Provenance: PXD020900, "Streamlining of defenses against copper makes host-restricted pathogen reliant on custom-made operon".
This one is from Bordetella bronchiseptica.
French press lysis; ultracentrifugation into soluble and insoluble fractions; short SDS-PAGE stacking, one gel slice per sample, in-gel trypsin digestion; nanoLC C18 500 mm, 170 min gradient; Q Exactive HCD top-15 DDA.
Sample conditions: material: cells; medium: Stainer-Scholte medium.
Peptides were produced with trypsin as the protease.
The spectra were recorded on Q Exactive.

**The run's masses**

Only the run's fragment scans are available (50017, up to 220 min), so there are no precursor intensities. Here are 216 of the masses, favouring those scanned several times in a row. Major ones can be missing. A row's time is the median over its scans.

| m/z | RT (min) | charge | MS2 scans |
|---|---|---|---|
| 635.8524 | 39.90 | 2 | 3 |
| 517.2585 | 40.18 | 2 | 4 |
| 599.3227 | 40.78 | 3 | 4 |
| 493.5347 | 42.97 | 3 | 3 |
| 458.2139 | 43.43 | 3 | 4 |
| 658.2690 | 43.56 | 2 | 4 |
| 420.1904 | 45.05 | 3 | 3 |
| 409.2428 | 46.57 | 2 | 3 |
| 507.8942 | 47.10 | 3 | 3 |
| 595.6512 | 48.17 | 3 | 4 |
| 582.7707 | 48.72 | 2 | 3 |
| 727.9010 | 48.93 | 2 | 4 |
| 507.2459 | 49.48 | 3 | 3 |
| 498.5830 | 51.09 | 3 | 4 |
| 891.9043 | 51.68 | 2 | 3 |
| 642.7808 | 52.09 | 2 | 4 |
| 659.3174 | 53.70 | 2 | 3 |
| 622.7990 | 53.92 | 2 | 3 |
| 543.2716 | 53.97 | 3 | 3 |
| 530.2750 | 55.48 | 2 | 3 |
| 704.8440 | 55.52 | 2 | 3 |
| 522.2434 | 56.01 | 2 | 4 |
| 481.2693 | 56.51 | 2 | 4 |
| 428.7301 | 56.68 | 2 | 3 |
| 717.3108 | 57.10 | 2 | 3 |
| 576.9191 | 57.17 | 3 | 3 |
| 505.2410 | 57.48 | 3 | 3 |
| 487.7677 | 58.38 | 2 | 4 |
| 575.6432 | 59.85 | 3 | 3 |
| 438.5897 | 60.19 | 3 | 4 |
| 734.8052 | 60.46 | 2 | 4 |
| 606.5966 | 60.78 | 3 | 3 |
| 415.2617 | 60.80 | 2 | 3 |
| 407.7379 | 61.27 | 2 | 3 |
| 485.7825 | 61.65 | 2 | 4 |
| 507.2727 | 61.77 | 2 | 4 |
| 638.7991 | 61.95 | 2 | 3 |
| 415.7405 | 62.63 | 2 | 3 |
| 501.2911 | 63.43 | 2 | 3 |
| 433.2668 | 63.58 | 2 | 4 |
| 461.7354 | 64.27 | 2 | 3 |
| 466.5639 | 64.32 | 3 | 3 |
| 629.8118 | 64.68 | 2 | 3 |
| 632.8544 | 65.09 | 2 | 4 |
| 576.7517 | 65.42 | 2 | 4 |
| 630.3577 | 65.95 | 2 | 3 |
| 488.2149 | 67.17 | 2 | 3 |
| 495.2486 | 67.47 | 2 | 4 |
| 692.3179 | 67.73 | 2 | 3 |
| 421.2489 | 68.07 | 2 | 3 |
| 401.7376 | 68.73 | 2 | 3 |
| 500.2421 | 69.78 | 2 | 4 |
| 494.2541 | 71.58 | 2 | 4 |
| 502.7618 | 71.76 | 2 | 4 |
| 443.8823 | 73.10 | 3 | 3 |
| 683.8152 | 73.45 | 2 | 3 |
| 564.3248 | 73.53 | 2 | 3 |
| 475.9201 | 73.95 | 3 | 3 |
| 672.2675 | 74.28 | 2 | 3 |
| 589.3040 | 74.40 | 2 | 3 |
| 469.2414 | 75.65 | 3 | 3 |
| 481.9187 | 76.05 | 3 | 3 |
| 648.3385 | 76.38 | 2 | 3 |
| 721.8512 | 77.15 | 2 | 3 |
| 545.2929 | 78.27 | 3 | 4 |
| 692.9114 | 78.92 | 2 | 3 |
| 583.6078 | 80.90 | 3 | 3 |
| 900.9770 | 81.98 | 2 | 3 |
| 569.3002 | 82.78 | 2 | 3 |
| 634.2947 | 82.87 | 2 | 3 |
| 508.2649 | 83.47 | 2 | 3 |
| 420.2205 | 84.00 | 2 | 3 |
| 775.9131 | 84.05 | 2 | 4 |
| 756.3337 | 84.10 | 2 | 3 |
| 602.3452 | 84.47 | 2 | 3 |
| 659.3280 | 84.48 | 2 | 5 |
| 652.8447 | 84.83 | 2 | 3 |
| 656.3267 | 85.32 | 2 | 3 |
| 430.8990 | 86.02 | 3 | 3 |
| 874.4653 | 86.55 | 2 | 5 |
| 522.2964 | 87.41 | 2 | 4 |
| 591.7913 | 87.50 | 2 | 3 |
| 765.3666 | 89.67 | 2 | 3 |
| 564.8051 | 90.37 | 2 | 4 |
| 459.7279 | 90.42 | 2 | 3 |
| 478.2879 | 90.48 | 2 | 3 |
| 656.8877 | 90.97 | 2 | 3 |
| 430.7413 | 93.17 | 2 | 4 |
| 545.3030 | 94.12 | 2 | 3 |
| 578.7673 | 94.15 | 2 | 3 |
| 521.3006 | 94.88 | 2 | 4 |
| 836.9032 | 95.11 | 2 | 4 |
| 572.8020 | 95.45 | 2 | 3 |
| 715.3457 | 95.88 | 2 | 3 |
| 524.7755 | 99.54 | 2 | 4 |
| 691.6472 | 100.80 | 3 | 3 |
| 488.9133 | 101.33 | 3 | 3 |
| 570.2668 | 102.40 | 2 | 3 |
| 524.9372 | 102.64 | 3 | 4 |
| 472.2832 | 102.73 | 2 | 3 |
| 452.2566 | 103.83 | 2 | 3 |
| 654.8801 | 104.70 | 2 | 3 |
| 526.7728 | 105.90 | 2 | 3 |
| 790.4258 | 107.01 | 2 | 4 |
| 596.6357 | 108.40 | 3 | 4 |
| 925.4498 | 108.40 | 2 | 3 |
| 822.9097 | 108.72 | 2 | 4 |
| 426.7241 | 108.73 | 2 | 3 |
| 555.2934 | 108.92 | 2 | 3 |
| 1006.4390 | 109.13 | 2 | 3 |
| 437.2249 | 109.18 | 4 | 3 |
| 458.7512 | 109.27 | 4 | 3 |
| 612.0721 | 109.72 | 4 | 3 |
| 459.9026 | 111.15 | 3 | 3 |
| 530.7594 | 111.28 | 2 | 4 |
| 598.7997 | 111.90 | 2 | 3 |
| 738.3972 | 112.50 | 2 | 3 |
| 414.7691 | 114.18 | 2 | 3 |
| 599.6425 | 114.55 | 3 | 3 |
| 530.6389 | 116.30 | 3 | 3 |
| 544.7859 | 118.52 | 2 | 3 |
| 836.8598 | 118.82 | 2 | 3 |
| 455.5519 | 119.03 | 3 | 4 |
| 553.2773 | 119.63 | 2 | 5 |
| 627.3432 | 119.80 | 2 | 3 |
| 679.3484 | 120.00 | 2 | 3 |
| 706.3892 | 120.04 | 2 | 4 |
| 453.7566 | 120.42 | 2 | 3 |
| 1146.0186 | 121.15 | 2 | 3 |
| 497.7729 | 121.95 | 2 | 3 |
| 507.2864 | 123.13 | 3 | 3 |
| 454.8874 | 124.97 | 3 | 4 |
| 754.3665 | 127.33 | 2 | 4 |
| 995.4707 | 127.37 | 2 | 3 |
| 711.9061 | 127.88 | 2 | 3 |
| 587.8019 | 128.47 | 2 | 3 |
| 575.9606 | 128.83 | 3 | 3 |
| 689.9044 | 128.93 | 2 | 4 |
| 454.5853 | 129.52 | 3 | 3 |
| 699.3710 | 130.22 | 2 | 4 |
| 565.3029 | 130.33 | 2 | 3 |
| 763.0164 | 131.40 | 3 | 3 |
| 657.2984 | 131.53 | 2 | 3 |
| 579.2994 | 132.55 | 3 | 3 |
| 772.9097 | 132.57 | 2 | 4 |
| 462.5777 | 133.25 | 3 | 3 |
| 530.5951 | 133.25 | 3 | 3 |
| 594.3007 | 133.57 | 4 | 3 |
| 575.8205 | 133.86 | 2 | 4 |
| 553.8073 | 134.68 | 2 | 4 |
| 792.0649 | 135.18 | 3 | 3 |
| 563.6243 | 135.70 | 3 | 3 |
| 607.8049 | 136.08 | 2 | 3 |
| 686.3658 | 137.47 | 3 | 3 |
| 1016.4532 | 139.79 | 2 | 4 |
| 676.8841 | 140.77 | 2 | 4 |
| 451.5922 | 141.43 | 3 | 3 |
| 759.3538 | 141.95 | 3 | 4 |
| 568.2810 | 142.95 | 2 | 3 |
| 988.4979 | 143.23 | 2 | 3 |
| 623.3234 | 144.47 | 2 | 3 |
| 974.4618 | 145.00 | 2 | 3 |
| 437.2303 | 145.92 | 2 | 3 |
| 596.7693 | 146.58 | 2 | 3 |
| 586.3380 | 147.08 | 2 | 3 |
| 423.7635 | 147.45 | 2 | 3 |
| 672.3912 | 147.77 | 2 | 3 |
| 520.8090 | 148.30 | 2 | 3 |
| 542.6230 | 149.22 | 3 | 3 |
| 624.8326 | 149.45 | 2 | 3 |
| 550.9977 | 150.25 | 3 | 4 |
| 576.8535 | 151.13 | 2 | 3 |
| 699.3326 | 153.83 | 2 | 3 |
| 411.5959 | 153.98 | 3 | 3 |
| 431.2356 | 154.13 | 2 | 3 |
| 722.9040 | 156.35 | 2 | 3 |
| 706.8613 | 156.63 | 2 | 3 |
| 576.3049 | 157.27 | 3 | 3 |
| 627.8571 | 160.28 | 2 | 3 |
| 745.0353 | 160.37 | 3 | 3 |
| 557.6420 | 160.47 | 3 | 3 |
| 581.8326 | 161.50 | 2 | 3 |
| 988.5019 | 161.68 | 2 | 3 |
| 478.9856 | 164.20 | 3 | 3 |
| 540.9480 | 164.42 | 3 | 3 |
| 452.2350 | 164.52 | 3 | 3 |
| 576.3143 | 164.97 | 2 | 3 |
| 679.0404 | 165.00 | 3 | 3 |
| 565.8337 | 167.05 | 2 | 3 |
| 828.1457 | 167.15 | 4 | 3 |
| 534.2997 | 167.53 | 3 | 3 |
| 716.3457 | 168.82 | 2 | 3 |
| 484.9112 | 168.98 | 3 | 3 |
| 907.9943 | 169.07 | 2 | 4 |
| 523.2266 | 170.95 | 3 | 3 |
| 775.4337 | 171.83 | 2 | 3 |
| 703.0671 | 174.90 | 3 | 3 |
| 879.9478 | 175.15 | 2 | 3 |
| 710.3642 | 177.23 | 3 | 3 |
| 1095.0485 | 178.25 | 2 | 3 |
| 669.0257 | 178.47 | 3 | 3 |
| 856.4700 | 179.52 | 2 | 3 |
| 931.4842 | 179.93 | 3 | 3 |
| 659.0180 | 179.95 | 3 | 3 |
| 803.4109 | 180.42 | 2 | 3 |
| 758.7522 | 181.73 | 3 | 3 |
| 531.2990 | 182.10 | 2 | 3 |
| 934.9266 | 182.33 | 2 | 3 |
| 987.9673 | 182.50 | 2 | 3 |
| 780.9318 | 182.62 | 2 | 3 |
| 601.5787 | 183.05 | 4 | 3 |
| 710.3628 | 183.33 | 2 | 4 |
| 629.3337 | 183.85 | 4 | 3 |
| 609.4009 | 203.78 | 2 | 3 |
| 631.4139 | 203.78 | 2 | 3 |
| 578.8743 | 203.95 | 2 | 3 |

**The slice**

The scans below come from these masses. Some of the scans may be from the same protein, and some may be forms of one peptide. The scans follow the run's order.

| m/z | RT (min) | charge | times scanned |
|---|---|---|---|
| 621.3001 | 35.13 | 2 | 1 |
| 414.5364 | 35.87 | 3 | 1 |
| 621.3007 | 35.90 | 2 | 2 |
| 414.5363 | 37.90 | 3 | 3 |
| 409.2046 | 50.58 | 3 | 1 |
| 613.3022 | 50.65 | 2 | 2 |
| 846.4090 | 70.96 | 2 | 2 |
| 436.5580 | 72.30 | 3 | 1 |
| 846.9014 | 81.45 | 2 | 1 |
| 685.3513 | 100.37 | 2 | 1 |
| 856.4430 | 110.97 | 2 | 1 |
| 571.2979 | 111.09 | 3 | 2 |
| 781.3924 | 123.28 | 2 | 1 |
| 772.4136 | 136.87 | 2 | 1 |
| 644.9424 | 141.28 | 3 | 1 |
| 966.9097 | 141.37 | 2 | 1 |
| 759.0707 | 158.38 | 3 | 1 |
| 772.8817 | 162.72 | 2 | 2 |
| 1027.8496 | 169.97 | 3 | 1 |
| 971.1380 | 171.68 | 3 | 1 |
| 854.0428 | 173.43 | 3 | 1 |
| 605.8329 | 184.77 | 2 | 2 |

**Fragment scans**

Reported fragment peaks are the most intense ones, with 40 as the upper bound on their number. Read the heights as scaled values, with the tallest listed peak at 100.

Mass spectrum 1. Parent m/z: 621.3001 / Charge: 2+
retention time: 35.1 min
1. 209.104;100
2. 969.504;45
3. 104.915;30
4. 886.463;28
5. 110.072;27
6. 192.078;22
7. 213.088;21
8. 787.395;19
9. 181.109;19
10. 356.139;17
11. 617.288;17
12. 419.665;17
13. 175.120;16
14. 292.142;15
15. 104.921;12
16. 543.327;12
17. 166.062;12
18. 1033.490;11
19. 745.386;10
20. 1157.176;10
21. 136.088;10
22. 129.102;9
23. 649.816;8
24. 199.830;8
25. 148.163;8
Assignment: AHM(+15.99)VEDTAPVR (prob. 99%)
Peak identities: 110.072 = H immonium, 175.120 = y1, 181.109 = a2, 209.104 = b2, 292.142 = b3-CH4SO, 356.139 = b3, 543.327 = y5, 787.395 = y7, 886.463 = y8, 969.504 = y9-CH4SO, 1033.490 = y9

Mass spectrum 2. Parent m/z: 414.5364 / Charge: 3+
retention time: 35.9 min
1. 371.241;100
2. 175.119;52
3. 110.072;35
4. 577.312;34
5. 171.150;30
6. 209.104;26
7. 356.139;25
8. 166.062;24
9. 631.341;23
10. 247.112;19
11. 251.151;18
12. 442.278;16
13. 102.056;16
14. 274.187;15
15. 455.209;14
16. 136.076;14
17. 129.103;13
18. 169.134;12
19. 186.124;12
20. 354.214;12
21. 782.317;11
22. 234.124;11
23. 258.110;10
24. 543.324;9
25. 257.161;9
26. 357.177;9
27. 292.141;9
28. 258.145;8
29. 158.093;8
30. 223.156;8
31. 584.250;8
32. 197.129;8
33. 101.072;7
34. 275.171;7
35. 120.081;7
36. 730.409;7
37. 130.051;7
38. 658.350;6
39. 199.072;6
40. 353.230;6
Same neutral mass as scan 1, at another charge. Recurring here: scan 1's b2, b3, y1 and y5.
Assignment: AHM(+15.99)VEDTAPVR (prob. 99%)
Peak identities: 102.056 = E immonium, 110.072 = H immonium, 158.093 = y1-NH3, 169.134 = int(PV-CO), 175.119 = y1, 186.124 = y3++, 197.129 = int(PV), 209.104 = b2, 247.112 = int(M(+15.99)V), 257.161 = y2-NH3, 274.187 = y2, 292.141 = b3-CH4SO, 353.230 = y3-H2O, 354.214 = y3-NH3, 356.139 = b3, 371.241 = y3, 442.278 = y4, 455.209 = b4, 543.324 = y5, 584.250 = b5, 658.350 = y6, 782.317 = b7-H2O

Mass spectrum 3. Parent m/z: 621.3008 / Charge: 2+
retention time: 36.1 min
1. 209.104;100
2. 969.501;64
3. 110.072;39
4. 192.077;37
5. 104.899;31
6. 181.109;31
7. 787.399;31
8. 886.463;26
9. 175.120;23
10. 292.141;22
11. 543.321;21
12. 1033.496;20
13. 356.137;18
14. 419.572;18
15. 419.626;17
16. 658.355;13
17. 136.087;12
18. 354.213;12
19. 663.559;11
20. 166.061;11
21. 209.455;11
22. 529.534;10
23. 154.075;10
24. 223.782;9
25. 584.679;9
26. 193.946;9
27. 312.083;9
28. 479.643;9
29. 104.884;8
Same neutral mass as scan 2, in a different charge state and at about the same time. The peaks in common include that scan's b2, b3, y1, y5 and y6.
Assignment: AHM(+15.99)VEDTAPVR (prob. 99%)
Peak identities: 110.072 = H immonium, 175.120 = y1, 181.109 = a2, 209.104 = b2, 292.141 = b3-CH4SO, 354.213 = y3-NH3, 356.137 = b3, 543.321 = y5, 658.355 = y6, 787.399 = y7, 886.463 = y8, 969.501 = y9-CH4SO, 1033.496 = y9

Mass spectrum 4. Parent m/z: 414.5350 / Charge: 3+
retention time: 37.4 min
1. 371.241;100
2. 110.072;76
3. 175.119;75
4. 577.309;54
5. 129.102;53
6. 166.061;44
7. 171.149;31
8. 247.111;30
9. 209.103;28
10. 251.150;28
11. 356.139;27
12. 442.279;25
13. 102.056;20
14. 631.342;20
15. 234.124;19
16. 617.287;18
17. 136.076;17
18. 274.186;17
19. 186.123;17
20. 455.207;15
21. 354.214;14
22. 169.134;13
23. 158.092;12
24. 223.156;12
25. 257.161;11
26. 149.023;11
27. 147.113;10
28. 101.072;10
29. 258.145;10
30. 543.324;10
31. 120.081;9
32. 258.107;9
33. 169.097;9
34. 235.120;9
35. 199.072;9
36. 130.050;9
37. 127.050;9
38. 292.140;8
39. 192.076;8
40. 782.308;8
Same neutral mass as scan 1, at another charge, but 2 min later. Recurring here: that scan's b2, b3, y1 and y5.
Assignment: AHM(+15.99)VEDTAPVR (prob. 99%)
Peak identities: 102.056 = E immonium, 110.072 = H immonium, 158.092 = y1-NH3, 169.097 = int(AP), 175.119 = y1, 186.123 = y3++, 209.103 = b2, 247.111 = int(M(+15.99)V), 257.161 = y2-NH3, 274.186 = y2, 292.140 = b3-CH4SO, 354.214 = y3-NH3, 356.139 = b3, 371.241 = y3, 442.279 = y4, 455.207 = b4, 543.324 = y5, 782.308 = b7-H2O

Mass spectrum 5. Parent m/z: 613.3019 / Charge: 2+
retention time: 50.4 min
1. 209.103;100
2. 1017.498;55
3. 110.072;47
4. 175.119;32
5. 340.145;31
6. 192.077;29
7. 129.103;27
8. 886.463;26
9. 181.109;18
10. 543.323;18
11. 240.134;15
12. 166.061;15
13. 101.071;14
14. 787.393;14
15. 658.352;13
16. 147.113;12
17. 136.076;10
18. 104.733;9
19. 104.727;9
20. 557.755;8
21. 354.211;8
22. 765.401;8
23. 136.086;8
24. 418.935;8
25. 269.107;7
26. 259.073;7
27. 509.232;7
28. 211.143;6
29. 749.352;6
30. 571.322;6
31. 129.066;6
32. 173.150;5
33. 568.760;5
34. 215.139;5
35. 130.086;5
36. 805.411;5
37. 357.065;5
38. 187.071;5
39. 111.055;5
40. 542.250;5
Relative to scan 4, this peptide measures about 15.99 Da lighter. The peaks in common include that scan's b2, y1 and y5. Moved by the same mass: scan 4's b3 to 340.145.
Assignment: AHMVEDTAPVR (prob. 99%)
Peak identities: 110.072 = H immonium, 175.119 = y1, 181.109 = a2, 209.103 = b2, 269.107 = int(HM), 340.145 = b3, 354.211 = y3-NH3, 543.323 = y5, 658.352 = y6, 787.393 = y7, 886.463 = y8, 1017.498 = y9

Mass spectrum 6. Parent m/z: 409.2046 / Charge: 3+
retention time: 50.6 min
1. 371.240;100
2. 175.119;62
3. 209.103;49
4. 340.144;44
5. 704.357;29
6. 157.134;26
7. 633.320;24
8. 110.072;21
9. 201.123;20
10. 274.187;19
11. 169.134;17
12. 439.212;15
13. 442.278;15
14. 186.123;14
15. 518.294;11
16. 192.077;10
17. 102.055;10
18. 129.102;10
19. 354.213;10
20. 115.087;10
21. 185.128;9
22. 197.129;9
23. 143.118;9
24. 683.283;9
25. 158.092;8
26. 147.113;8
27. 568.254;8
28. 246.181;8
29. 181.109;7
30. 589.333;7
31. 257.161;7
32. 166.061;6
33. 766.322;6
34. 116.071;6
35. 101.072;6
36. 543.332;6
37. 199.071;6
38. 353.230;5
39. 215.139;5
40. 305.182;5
The same neutral mass as scan 5, in a different charge state and at about the same time. Shared peaks include scan 5's b2, b3 and y1.
Assignment: AHMVEDTAPVR (prob. 99%)
Peak identities: 102.055 = E immonium, 110.072 = H immonium, 158.092 = y1-NH3, 169.134 = int(PV-CO), 175.119 = y1, 181.109 = a2, 186.123 = y3++, 197.129 = int(PV), 209.103 = b2, 257.161 = y2-NH3, 274.187 = y2, 340.144 = b3, 353.230 = y3-H2O, 354.213 = y3-NH3, 371.240 = y3, 439.212 = b4, 442.278 = y4, 568.254 = b5, 683.283 = b6, 766.322 = b7-H2O

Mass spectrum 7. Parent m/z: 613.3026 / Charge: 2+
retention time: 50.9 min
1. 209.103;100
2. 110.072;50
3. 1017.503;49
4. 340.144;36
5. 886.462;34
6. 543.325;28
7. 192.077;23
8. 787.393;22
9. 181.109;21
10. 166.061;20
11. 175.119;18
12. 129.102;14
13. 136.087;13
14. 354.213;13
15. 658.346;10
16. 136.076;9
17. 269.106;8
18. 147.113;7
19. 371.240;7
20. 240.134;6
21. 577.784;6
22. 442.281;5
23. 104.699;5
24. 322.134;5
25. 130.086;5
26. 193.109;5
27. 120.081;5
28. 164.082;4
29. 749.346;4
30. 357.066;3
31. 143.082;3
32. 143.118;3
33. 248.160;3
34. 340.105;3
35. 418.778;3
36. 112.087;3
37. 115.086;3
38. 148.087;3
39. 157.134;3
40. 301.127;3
The same neutral mass as scan 6, in a different charge state and at about the same time. Shared peaks include that scan's b2, b3, y1, y3 and y4.
Assignment: AHMVEDTAPVR (prob. 99%)
Peak identities: 110.072 = H immonium, 112.087 = R-NH3 immonium, 175.119 = y1, 181.109 = a2, 209.103 = b2, 269.106 = int(HM), 322.134 = b3-H2O, 340.144 = b3, 354.213 = y3-NH3, 371.240 = y3, 442.281 = y4, 543.325 = y5, 577.784 = y10++, 658.346 = y6, 787.393 = y7, 886.462 = y8, 1017.503 = y9

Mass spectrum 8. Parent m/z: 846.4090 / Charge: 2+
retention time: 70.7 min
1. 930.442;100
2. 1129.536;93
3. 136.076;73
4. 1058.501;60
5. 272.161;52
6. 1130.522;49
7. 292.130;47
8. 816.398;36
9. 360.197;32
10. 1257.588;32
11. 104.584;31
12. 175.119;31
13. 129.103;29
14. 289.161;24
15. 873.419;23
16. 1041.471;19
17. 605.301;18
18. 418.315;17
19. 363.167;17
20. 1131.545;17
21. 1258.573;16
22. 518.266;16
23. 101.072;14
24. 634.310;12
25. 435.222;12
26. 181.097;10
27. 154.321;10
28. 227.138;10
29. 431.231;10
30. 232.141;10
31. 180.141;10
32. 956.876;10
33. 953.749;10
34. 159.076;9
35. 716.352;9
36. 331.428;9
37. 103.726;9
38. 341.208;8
Assignment: TGIYQAQGGPNSSAAGGR (prob. 99%)
Peak identities: 101.072 = Q immonium, 136.076 = Y immonium, 159.076 = b2, 175.119 = y1, 232.141 = y2, 272.161 = b3, 289.161 = y3, 292.130 = int(YQ), 360.197 = y4, 363.167 = int(YQA), 431.231 = y5, 435.222 = b4, 518.266 = y6, 605.301 = y7, 634.310 = b6, 816.398 = y9, 873.419 = y10, 930.442 = y11, 1041.471 = y12-NH3, 1058.501 = y12, 1129.536 = y13, 1257.588 = y14

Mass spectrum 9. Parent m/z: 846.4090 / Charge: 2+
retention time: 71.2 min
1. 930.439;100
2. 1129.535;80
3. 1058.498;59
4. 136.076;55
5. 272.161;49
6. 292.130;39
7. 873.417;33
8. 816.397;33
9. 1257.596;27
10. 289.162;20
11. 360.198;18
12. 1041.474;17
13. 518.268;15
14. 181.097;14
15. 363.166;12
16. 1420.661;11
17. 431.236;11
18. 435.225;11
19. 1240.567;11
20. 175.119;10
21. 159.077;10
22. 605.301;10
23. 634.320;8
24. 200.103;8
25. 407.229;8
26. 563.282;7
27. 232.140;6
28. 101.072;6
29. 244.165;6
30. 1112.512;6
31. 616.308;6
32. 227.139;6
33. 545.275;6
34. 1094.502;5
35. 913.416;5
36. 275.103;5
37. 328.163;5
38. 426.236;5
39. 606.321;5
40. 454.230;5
The same precursor as scan 8. Shared peaks include that scan's y6, y7, y9, y10, y11, y12, y13 and y14.
Assignment: TGIYQAQGGPNSSAAGGR (prob. 99%)
Peak identities: 101.072 = Q immonium, 136.076 = Y immonium, 159.077 = b2, 175.119 = y1, 200.103 = int(QA), 232.140 = y2, 244.165 = a3, 272.161 = b3, 289.162 = y3, 292.130 = int(YQ), 328.163 = int(QAQ), 360.198 = y4, 363.166 = int(YQA), 407.229 = a4, 431.236 = y5, 435.225 = b4, 518.268 = y6, 545.275 = b5-H2O, 563.282 = b5, 605.301 = y7, 606.321 = a6, 616.308 = b6-H2O, 634.320 = b6, 816.397 = y9, 873.417 = y10, 913.416 = y11-NH3, 930.439 = y11, 1041.474 = y12-NH3, 1058.498 = y12, 1112.512 = y13-NH3, 1129.535 = y13, 1240.567 = y14-NH3, 1257.596 = y14, 1420.661 = y15

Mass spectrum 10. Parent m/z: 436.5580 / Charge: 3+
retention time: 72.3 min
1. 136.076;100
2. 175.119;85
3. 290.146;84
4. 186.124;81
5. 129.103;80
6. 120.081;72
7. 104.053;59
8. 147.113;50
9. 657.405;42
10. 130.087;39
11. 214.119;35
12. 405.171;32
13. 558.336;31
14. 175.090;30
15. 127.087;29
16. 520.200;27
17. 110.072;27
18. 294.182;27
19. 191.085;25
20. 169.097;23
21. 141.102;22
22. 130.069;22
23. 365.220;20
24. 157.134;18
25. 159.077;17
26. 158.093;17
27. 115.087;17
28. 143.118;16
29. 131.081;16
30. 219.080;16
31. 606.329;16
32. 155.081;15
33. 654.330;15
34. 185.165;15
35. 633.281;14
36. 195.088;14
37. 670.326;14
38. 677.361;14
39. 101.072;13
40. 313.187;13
Assignment: none found

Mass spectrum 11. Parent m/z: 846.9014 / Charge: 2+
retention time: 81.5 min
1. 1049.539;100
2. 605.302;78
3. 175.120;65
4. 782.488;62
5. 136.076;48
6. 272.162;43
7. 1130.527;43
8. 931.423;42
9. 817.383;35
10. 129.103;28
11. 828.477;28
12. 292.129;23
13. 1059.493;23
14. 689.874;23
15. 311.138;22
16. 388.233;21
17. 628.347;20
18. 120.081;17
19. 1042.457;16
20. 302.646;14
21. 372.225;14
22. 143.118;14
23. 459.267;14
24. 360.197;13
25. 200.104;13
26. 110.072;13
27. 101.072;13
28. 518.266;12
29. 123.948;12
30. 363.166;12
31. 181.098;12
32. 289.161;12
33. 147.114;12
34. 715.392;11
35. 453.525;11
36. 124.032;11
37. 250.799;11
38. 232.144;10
Relative to scan 8, the neutral mass is about 0.98 Da heavier. Recurring here: that scan's b3, y1, y2, y3, y4, y6 and y7. Shifted by that mass: that scan's y9 to 817.383, y11 to 931.423, y12 to 1059.493, y13 to 1130.527.
Assignment: TGIYQAQGGPN(+0.98)SSAAGGR (prob. 98%)
Peak identities: 101.072 = Q immonium, 136.076 = Y immonium, 175.120 = y1, 200.104 = int(QA), 232.144 = y2, 272.162 = b3, 289.161 = y3, 292.129 = int(YQ), 360.197 = y4, 363.166 = int(YQA), 518.266 = y6, 605.302 = y7, 817.383 = y9, 931.423 = y11, 1042.457 = y12-NH3, 1059.493 = y12, 1130.527 = y13

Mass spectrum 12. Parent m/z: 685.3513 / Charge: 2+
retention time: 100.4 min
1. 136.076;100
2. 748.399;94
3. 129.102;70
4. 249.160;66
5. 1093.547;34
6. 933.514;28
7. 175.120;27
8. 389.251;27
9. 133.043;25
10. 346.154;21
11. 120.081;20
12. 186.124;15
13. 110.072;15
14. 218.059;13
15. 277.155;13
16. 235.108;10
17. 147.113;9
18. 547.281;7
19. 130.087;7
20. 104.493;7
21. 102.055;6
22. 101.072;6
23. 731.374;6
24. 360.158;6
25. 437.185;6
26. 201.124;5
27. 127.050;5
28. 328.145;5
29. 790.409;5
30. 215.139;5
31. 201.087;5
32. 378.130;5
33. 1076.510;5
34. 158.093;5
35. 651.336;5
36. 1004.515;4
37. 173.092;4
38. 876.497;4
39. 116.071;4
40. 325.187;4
Assignment: YIC(+57.02)GKPFDTIR (prob. 99%)
Peak identities: 120.081 = F immonium, 133.043 = C(cam) immonium, 136.076 = Y immonium, 158.093 = y1-NH3, 175.120 = y1, 186.124 = int(GK), 215.139 = int(TI), 218.059 = int(C(+57.02)G), 249.160 = a2, 277.155 = b2, 346.154 = int(C(+57.02)GK), 360.158 = int(PFD), 389.251 = y3, 437.185 = b3, 547.281 = y9++, 731.374 = y6-NH3, 748.399 = y6, 876.497 = y7, 933.514 = y8, 1076.510 = y9-NH3, 1093.547 = y9

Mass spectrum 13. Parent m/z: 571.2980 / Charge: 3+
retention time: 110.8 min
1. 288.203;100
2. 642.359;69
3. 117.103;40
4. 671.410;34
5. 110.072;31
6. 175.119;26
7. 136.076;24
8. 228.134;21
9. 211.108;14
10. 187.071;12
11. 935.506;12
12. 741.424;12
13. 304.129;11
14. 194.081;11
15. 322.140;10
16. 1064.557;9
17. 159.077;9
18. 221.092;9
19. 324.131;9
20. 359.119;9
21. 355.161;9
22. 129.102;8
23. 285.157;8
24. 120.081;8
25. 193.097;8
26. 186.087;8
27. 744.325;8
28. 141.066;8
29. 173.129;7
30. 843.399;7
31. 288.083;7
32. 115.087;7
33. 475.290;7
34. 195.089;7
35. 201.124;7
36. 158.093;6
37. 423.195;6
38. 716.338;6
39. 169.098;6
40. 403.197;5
Assignment: VQGYTVEGHVPAADIR (prob. 99%)
Peak identities: 110.072 = H immonium, 136.076 = Y immonium, 158.093 = y1-NH3, 159.077 = int(EG-CO), 169.098 = int(PA), 173.129 = int(TV-CO), 175.119 = y1, 186.087 = int(QG), 187.071 = int(EG), 193.097 = int(GY-CO), 195.089 = int(GH), 201.124 = int(TV), 211.108 = b2-NH3, 221.092 = int(GY), 228.134 = b2, 285.157 = b3, 288.203 = y2, 304.129 = int(GYT-H2O), 322.140 = int(GYT), 324.131 = int(EGH), 355.161 = int(PAAD), 642.359 = y6, 741.424 = y7, 935.506 = y9, 1064.557 = y10

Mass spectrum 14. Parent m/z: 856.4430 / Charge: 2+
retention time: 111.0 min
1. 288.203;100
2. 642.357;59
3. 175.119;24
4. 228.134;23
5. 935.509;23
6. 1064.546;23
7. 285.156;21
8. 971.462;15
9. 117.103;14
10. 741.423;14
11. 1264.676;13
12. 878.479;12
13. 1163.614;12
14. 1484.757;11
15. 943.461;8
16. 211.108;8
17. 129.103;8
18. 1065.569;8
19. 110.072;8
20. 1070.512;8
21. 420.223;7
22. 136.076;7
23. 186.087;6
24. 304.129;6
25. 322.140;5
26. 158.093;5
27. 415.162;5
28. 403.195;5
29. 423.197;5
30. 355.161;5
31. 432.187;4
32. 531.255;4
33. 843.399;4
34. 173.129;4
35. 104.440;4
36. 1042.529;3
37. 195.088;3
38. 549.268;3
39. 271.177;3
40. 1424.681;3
Same neutral mass as scan 13, at another charge and at about the same time. The peaks in common include that scan's b2, b3, y1, y2, y6, y7, y9 and y10.
Assignment: VQGYTVEGHVPAADIR (prob. 99%)
Peak identities: 110.072 = H immonium, 136.076 = Y immonium, 158.093 = y1-NH3, 175.119 = y1, 186.087 = int(QG), 195.088 = int(GH), 211.108 = b2-NH3, 228.134 = b2, 271.177 = y2-NH3, 285.156 = b3, 288.203 = y2, 304.129 = int(GYT-H2O), 322.140 = int(GYT), 355.161 = int(PAAD), 423.197 = int(VEGH), 531.255 = b5-H2O, 549.268 = b5, 642.357 = y6, 741.423 = y7, 878.479 = y8, 935.509 = y9, 943.461 = a9, 971.462 = b9, 1042.529 = a10, 1064.546 = y10, 1070.512 = b10, 1163.614 = y11, 1264.676 = y12, 1424.681 = b14, 1484.757 = y14

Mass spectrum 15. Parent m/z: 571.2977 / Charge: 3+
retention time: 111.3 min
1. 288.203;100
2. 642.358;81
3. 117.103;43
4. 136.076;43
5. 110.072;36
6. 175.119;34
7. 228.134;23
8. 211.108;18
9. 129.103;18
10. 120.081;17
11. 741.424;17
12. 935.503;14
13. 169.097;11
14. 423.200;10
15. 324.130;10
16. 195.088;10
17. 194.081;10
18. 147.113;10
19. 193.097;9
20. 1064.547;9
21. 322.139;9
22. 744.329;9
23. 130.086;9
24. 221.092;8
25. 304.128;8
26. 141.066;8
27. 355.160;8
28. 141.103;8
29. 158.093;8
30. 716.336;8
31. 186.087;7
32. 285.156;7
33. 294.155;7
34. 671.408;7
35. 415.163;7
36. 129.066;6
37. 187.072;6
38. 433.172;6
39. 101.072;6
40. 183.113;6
The same neutral mass as scan 14, at another charge and at about the same time. Shared peaks include scan 14's b2, b3, y1, y2, y6, y7, y9 and y10.
Assignment: VQGYTVEGHVPAADIR (prob. 99%)
Peak identities: 101.072 = Q immonium, 110.072 = H immonium, 136.076 = Y immonium, 141.103 = int(PA-CO), 158.093 = y1-NH3, 169.097 = int(PA), 175.119 = y1, 186.087 = int(QG), 187.072 = int(EG), 193.097 = int(GY-CO), 195.088 = int(GH), 211.108 = b2-NH3, 221.092 = int(GY), 228.134 = b2, 285.156 = b3, 288.203 = y2, 294.155 = int(GHV), 304.128 = int(GYT-H2O), 322.139 = int(GYT), 324.130 = int(EGH), 355.160 = int(PAAD), 423.200 = int(VEGH), 642.358 = y6, 741.424 = y7, 935.503 = y9, 1064.547 = y10

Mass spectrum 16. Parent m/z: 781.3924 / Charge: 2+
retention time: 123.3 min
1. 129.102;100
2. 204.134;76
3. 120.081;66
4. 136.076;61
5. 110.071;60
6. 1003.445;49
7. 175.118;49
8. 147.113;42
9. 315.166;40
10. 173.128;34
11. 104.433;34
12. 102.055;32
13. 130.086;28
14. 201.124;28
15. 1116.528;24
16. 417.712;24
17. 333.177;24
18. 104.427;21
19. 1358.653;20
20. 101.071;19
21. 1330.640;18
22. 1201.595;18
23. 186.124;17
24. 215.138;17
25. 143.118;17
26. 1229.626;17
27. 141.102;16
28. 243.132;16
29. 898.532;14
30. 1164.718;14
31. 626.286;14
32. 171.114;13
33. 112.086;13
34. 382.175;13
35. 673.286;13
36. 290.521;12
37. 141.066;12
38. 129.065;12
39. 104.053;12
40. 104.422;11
Assignment: QDRPETFELIEGK (prob. 99%)
Peak identities: 101.071 = a1, 102.055 = E immonium, 112.086 = R-NH3 immonium, 120.081 = F immonium, 129.102 = y1-H2O, 130.086 = y1-NH3, 147.113 = y1, 186.124 = y2-H2O, 204.134 = y2, 315.166 = y3-H2O, 333.177 = y3, 626.286 = b5, 1003.445 = b8, 1116.528 = b9, 1229.626 = b10, 1358.653 = b11

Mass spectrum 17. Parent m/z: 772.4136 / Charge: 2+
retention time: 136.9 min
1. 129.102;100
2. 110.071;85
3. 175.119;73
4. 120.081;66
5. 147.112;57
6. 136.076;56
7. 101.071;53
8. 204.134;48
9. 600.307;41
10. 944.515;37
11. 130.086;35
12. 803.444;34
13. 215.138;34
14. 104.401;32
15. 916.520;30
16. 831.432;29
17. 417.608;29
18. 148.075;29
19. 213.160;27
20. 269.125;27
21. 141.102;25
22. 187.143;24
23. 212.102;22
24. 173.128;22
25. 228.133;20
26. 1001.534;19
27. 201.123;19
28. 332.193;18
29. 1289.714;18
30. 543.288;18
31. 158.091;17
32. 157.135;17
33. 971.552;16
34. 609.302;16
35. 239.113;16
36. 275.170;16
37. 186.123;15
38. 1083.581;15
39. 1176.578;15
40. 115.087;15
Assignment: RDEVFAIIGPNGAGK (prob. 99%)
Peak identities: 120.081 = F immonium, 129.102 = y1-H2O, 130.086 = y1-NH3, 147.112 = y1, 186.123 = y2-H2O, 204.134 = y2, 269.125 = int(GPN), 275.170 = y3, 332.193 = y4, 543.288 = y6, 600.307 = y7, 831.432 = b7, 916.520 = a8, 944.515 = b8, 1001.534 = b9

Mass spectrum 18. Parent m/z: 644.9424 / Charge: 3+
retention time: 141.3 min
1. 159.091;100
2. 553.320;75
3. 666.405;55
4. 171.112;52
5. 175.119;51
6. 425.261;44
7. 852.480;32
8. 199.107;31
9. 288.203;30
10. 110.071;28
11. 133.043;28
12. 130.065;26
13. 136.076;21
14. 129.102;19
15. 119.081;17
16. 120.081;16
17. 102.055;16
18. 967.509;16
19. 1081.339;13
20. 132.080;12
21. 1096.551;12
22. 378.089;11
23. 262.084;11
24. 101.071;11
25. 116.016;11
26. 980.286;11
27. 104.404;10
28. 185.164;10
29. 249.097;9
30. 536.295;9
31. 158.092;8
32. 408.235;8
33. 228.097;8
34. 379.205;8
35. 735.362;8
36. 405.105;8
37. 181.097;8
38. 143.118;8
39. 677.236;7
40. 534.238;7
Assignment: TPTC(+57.02)GC(+57.02)C(+57.02)EDWLQHLR (prob. 99%)
Peak identities: 101.071 = Q immonium, 102.055 = E immonium, 110.071 = H immonium, 133.043 = C(cam) immonium, 158.092 = y1-NH3, 159.091 = W immonium, 171.112 = a2, 175.119 = y1, 181.097 = b2-H2O, 199.107 = b2, 262.084 = int(TC(+57.02)), 288.203 = y2, 378.089 = int(C(+57.02)GC(+57.02)), 405.105 = int(C(+57.02)ED), 408.235 = y3-NH3, 425.261 = y3, 536.295 = y4-NH3, 553.320 = y4, 666.405 = y5, 677.236 = b6, 852.480 = y6, 967.509 = y7, 1081.339 = b9, 1096.551 = y8

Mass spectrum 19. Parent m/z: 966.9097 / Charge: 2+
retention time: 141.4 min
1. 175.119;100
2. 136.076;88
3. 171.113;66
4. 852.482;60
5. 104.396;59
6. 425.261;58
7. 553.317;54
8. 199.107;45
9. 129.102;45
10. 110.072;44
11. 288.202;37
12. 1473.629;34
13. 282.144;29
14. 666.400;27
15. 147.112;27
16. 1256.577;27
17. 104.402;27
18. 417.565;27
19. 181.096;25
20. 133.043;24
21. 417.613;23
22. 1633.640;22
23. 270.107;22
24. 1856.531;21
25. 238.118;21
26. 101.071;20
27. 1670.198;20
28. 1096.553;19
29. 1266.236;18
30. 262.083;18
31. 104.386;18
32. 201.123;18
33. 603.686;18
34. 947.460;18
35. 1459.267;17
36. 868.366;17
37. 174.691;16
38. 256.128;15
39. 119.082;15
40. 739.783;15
The same neutral mass as scan 18, in a different charge state and at about the same time. Recurring here: scan 18's b2, y1, y2, y3, y4, y5, y6 and y8.
Assignment: TPTC(+57.02)GC(+57.02)C(+57.02)EDWLQHLR (prob. 99%)
Peak identities: 101.071 = Q immonium, 110.072 = H immonium, 133.043 = C(cam) immonium, 171.113 = a2, 175.119 = y1, 181.096 = b2-H2O, 199.107 = b2, 262.083 = int(TC(+57.02)), 282.144 = b3-H2O, 288.202 = y2, 425.261 = y3, 553.317 = y4, 666.400 = y5, 852.482 = y6, 1096.553 = y8, 1256.577 = y9, 1473.629 = y11, 1633.640 = y12

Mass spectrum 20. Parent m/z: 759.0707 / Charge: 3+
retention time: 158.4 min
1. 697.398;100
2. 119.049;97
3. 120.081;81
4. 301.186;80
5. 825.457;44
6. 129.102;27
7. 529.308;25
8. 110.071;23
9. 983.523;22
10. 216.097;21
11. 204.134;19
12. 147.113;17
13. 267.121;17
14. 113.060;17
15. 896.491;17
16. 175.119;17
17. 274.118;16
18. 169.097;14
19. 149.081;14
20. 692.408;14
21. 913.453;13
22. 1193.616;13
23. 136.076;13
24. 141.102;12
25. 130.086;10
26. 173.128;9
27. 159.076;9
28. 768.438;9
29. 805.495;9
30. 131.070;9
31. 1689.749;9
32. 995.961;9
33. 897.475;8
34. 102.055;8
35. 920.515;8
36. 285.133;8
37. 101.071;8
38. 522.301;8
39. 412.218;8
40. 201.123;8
Assignment: LASHLGLIDESGVSAGAPAPASVR (prob. 99%)
Peak identities: 102.055 = E immonium, 110.071 = H immonium, 175.119 = y1, 216.097 = int(SAG), 522.301 = b5, 529.308 = y5, 692.408 = b7, 697.398 = y7, 768.438 = y8, 805.495 = b8, 825.457 = y9, 896.491 = y10, 920.515 = b9, 983.523 = y11, 1193.616 = b12

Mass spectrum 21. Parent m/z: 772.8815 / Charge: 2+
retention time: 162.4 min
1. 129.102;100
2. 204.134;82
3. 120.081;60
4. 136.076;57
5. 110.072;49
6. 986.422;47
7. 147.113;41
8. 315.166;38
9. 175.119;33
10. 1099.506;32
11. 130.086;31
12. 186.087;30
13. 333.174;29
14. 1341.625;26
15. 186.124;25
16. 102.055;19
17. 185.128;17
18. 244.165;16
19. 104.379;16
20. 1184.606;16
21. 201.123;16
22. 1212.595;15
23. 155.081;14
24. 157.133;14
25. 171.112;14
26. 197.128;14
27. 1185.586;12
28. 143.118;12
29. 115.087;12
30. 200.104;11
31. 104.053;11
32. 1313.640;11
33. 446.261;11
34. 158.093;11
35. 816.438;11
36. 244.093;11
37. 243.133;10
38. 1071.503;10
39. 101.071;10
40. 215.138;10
Compared with scan 16, the neutral mass is about 17.02 Da lighter. Shared peaks include that scan's y1, y2 and y3. Moved by the same mass: scan 16's b8 to 986.422, b9 to 1099.506, b10 to 1212.595, b11 to 1341.625.
Assignment: (-17.03)-QDRPETFELIEGK (prob. 90%)
Peak identities: 101.071 = Q immonium, 102.055 = E immonium, 120.081 = F immonium, 129.102 = y1-H2O, 130.086 = y1-NH3, 147.113 = y1, 186.124 = y2-H2O, 204.134 = y2, 215.138 = int(EL-CO), 243.133 = int(EL), 315.166 = y3-H2O, 333.174 = y3, 446.261 = y4, 986.422 = b8, 1099.506 = b9, 1212.595 = b10, 1313.640 = a11, 1341.625 = b11

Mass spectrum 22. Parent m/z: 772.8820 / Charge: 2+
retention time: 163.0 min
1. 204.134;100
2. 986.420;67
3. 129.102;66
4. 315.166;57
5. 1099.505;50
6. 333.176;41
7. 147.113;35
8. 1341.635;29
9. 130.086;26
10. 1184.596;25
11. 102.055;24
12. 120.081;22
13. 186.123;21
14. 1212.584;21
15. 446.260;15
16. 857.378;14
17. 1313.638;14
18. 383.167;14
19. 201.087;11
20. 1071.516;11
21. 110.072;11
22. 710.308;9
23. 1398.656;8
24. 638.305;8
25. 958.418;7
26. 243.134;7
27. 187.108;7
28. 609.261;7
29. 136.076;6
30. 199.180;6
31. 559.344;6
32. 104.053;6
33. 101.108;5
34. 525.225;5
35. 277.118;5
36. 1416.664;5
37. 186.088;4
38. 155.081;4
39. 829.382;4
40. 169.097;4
Same precursor as scan 21. Shared peaks include that scan's b8, b9, b10, b11, y1, y2, y3 and y4.
Assignment: (-17.03)-QDRPETFELIEGK (prob. 99%)
Peak identities: 101.108 = K immonium, 102.055 = E immonium, 120.081 = F immonium, 129.102 = y1-H2O, 130.086 = y1-NH3, 147.113 = y1, 186.123 = y2-H2O, 187.108 = y2-NH3, 204.134 = y2, 243.134 = int(EL), 277.118 = int(FE), 315.166 = y3-H2O, 333.176 = y3, 383.167 = b3, 446.260 = y4, 559.344 = y5, 609.261 = b5, 710.308 = b6, 829.382 = a7, 857.378 = b7, 986.420 = b8, 1071.516 = a9, 1099.505 = b9, 1184.596 = a10, 1212.584 = b10, 1313.638 = a11, 1341.635 = b11, 1398.656 = b12

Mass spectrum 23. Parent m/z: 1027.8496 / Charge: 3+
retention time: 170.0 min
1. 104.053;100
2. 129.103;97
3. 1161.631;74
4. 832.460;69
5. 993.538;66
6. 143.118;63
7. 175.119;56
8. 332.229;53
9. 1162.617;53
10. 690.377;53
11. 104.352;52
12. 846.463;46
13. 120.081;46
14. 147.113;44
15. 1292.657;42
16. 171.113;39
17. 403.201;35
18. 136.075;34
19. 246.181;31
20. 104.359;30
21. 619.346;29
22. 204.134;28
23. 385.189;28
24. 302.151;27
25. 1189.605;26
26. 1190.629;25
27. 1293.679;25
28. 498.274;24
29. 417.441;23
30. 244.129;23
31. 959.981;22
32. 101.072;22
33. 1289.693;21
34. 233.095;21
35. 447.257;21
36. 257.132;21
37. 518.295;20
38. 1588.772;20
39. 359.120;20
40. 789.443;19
Assignment: GLMTLTSDKLEVNEDAAGNQFGVATADKGK with an M+1 precursor (prob. 95%)
Peak identities: 101.072 = Q immonium, 104.053 = M immonium, 120.081 = F immonium, 129.103 = y1-H2O, 143.118 = a2, 147.113 = y1, 171.113 = b2, 204.134 = y2, 233.095 = int(MT), 244.129 = int(DK), 302.151 = b3, 332.229 = y3, 359.120 = int(NED), 385.189 = b4-H2O, 403.201 = b4, 447.257 = y4, 498.274 = b5-H2O, 518.295 = y5, 619.346 = y6, 690.377 = y7, 789.443 = y8, 846.463 = y9, 993.538 = y10, 1189.605 = b11, 1292.657 = y13

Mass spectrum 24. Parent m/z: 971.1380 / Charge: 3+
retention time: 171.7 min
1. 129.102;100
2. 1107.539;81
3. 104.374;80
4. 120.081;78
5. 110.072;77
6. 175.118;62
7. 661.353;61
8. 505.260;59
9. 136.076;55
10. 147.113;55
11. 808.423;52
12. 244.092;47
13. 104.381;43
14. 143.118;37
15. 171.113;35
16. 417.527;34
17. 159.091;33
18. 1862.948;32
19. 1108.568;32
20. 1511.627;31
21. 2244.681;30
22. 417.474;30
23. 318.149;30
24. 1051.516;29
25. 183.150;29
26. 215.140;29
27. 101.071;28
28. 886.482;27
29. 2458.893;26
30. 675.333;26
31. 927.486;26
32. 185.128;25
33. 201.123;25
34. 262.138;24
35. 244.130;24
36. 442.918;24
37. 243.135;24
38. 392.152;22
Assignment: GLM(+15.99)TLTSDKLEVNEDAAGNQFGVATADK (prob. 90%)
Peak identities: 101.071 = Q immonium, 120.081 = F immonium, 129.102 = y1-H2O, 143.118 = a2, 147.113 = y1, 171.113 = b2, 244.130 = y2-H2O, 262.138 = y2, 318.149 = b3, 505.260 = y5, 661.353 = y7, 808.423 = y8, 1107.539 = y11

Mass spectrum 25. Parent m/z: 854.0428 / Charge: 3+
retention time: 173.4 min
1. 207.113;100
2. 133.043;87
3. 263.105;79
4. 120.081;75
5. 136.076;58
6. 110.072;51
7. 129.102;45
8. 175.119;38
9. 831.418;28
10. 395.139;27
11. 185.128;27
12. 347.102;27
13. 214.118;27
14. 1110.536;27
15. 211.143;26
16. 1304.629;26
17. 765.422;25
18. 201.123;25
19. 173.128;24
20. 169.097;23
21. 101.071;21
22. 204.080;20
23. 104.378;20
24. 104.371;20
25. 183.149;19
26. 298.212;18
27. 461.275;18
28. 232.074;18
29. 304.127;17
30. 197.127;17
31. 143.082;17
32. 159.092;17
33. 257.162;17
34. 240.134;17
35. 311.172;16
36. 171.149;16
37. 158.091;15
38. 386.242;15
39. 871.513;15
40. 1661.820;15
Assignment: SFC(+57.02)ADC(+57.02)GTPLFGHTEDAGYTVVR (prob. 90%)
Peak identities: 110.072 = H immonium, 120.081 = F immonium, 133.043 = C(cam) immonium, 136.076 = Y immonium, 158.091 = y1-NH3, 173.128 = int(TV-CO), 175.119 = y1, 183.149 = int(PL-CO), 201.123 = int(TV), 204.080 = int(C(+57.02)A-CO), 207.113 = a2, 211.143 = int(PL), 232.074 = int(C(+57.02)A), 257.162 = y2-NH3, 347.102 = int(C(+57.02)AD), 395.139 = b3, 765.422 = y7, 831.418 = y15++, 1110.536 = y10, 1304.629 = y12, 1661.820 = y15

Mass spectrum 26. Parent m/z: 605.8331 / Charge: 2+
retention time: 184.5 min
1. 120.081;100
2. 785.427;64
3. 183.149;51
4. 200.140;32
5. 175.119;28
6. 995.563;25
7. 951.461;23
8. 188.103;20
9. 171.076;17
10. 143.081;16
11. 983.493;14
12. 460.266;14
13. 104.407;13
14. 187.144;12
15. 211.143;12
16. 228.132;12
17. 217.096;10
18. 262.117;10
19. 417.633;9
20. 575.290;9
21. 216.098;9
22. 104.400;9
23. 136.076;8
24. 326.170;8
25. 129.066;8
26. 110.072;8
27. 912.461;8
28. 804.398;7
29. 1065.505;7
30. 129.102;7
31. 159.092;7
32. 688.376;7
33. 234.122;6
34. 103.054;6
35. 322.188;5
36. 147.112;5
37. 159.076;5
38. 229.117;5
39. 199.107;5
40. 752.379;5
Assignment: NTPIPIDVWR (prob. 99%)
Peak identities: 159.092 = W immonium, 175.119 = y1, 188.103 = a2, 216.098 = b2, 326.170 = int(PID), 460.266 = y3, 575.290 = y4, 688.376 = y5, 785.427 = y6, 995.563 = y8

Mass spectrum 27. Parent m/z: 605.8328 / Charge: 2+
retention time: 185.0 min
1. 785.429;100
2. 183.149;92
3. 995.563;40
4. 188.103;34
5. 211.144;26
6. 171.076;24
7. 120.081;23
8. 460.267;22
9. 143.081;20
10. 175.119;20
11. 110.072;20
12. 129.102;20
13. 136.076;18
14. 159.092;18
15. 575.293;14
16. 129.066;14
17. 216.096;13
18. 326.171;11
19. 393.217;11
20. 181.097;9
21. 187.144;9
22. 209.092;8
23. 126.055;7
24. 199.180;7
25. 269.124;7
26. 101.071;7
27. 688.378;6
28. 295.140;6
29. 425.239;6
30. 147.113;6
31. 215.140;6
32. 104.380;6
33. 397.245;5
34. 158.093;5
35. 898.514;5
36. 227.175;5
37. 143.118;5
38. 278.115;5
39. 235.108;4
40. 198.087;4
Same precursor as scan 26. The peaks in common include scan 26's b2, y1, y3, y4, y5, y6 and y8.
Assignment: NTPIPIDVWR (prob. 99%)
Peak identities: 158.093 = y1-NH3, 159.092 = W immonium, 175.119 = y1, 183.149 = int(PI-CO), 188.103 = a2, 198.087 = b2-H2O, 211.144 = int(PI), 216.096 = b2, 295.140 = b3-H2O, 326.171 = int(PID), 393.217 = y6++, 425.239 = int(PIDV), 460.267 = y3, 575.293 = y4, 688.378 = y5, 785.429 = y6, 898.514 = y7, 995.563 = y8

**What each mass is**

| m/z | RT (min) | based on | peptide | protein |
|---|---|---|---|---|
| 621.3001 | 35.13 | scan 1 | AHM(+15.99)VEDTAPVR | PF04214 family protein (A0ABR4RI35) |
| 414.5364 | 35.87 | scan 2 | AHM(+15.99)VEDTAPVR | PF04214 family protein (A0ABR4RI35) |
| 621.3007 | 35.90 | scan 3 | AHM(+15.99)VEDTAPVR | PF04214 family protein (A0ABR4RI35) |
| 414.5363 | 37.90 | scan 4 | AHM(+15.99)VEDTAPVR | PF04214 family protein (A0ABR4RI35) |
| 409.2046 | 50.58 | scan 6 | AHMVEDTAPVR | PF04214 family protein (A0ABR4RI35) |
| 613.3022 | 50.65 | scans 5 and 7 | AHMVEDTAPVR | PF04214 family protein (A0ABR4RI35) |
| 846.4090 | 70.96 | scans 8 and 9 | TGIYQAQGGPNSSAAGGR | lptA |
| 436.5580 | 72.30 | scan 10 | unassigned | - |
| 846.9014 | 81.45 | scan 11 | TGIYQAQGGPN(+0.98)SSAAGGR | lptA |
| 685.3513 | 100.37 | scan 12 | YIC(+57.02)GKPFDTIR | lptA |
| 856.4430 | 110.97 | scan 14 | VQGYTVEGHVPAADIR | PF04214 family protein (A0ABR4RI35) |
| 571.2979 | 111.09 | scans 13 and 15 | VQGYTVEGHVPAADIR | PF04214 family protein (A0ABR4RI35) |
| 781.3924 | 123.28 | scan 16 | QDRPETFELIEGK | lptA |
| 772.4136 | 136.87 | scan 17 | RDEVFAIIGPNGAGK | Branched-chain amino acid ABC transporter (A0ABR4RJ95) |
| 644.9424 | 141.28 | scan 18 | TPTC(+57.02)GC(+57.02)C(+57.02)EDWLQHLR | PF04214 family protein (A0ABR4RI35) |
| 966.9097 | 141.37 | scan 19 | TPTC(+57.02)GC(+57.02)C(+57.02)EDWLQHLR | PF04214 family protein (A0ABR4RI35) |
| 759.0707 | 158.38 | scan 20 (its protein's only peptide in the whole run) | LASHLGLIDESGVSAGAPAPASVR | Succinylglutamate desuccinylase/aspartoacylase family protein (A0ABR4RPF0) (rests on one peptide) |
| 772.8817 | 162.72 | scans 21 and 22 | (-17.03)-QDRPETFELIEGK | lptA |
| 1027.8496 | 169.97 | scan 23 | GLMTLTSDKLEVNEDAAGNQFGVATADKGK with an M+1 precursor | lptA |
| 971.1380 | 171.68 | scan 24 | GLM(+15.99)TLTSDKLEVNEDAAGNQFGVATADK | lptA |
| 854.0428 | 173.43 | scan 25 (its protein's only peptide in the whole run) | SFC(+57.02)ADC(+57.02)GTPLFGHTEDAGYTVVR | CENP-V/GFA domain-containing protein (A0A0H3LJM8) (rests on one peptide) |
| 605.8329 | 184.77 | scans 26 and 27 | NTPIPIDVWR | PF04214 family protein (A0ABR4RI35) |

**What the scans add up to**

- Scans 1, 2, 3, 4, 5, 6, 7, 13, 14, 15, 18, 19, 26 and 27: 4 peptides of PF04214 family protein (L490_4296, A0ABR4RI35). These scans cover residues 25-49, 57-67 and 84-99 of its 153 residues.
- Scans 8, 9, 11, 12, 16, 21, 22, 23 and 24: 5 peptides of Lipopolysaccharide export system protein LptA (lptA, A0ABR4RLK4). These scans cover residues 69-98, 104-116, 140-150 and 160-177 of its 206 residues.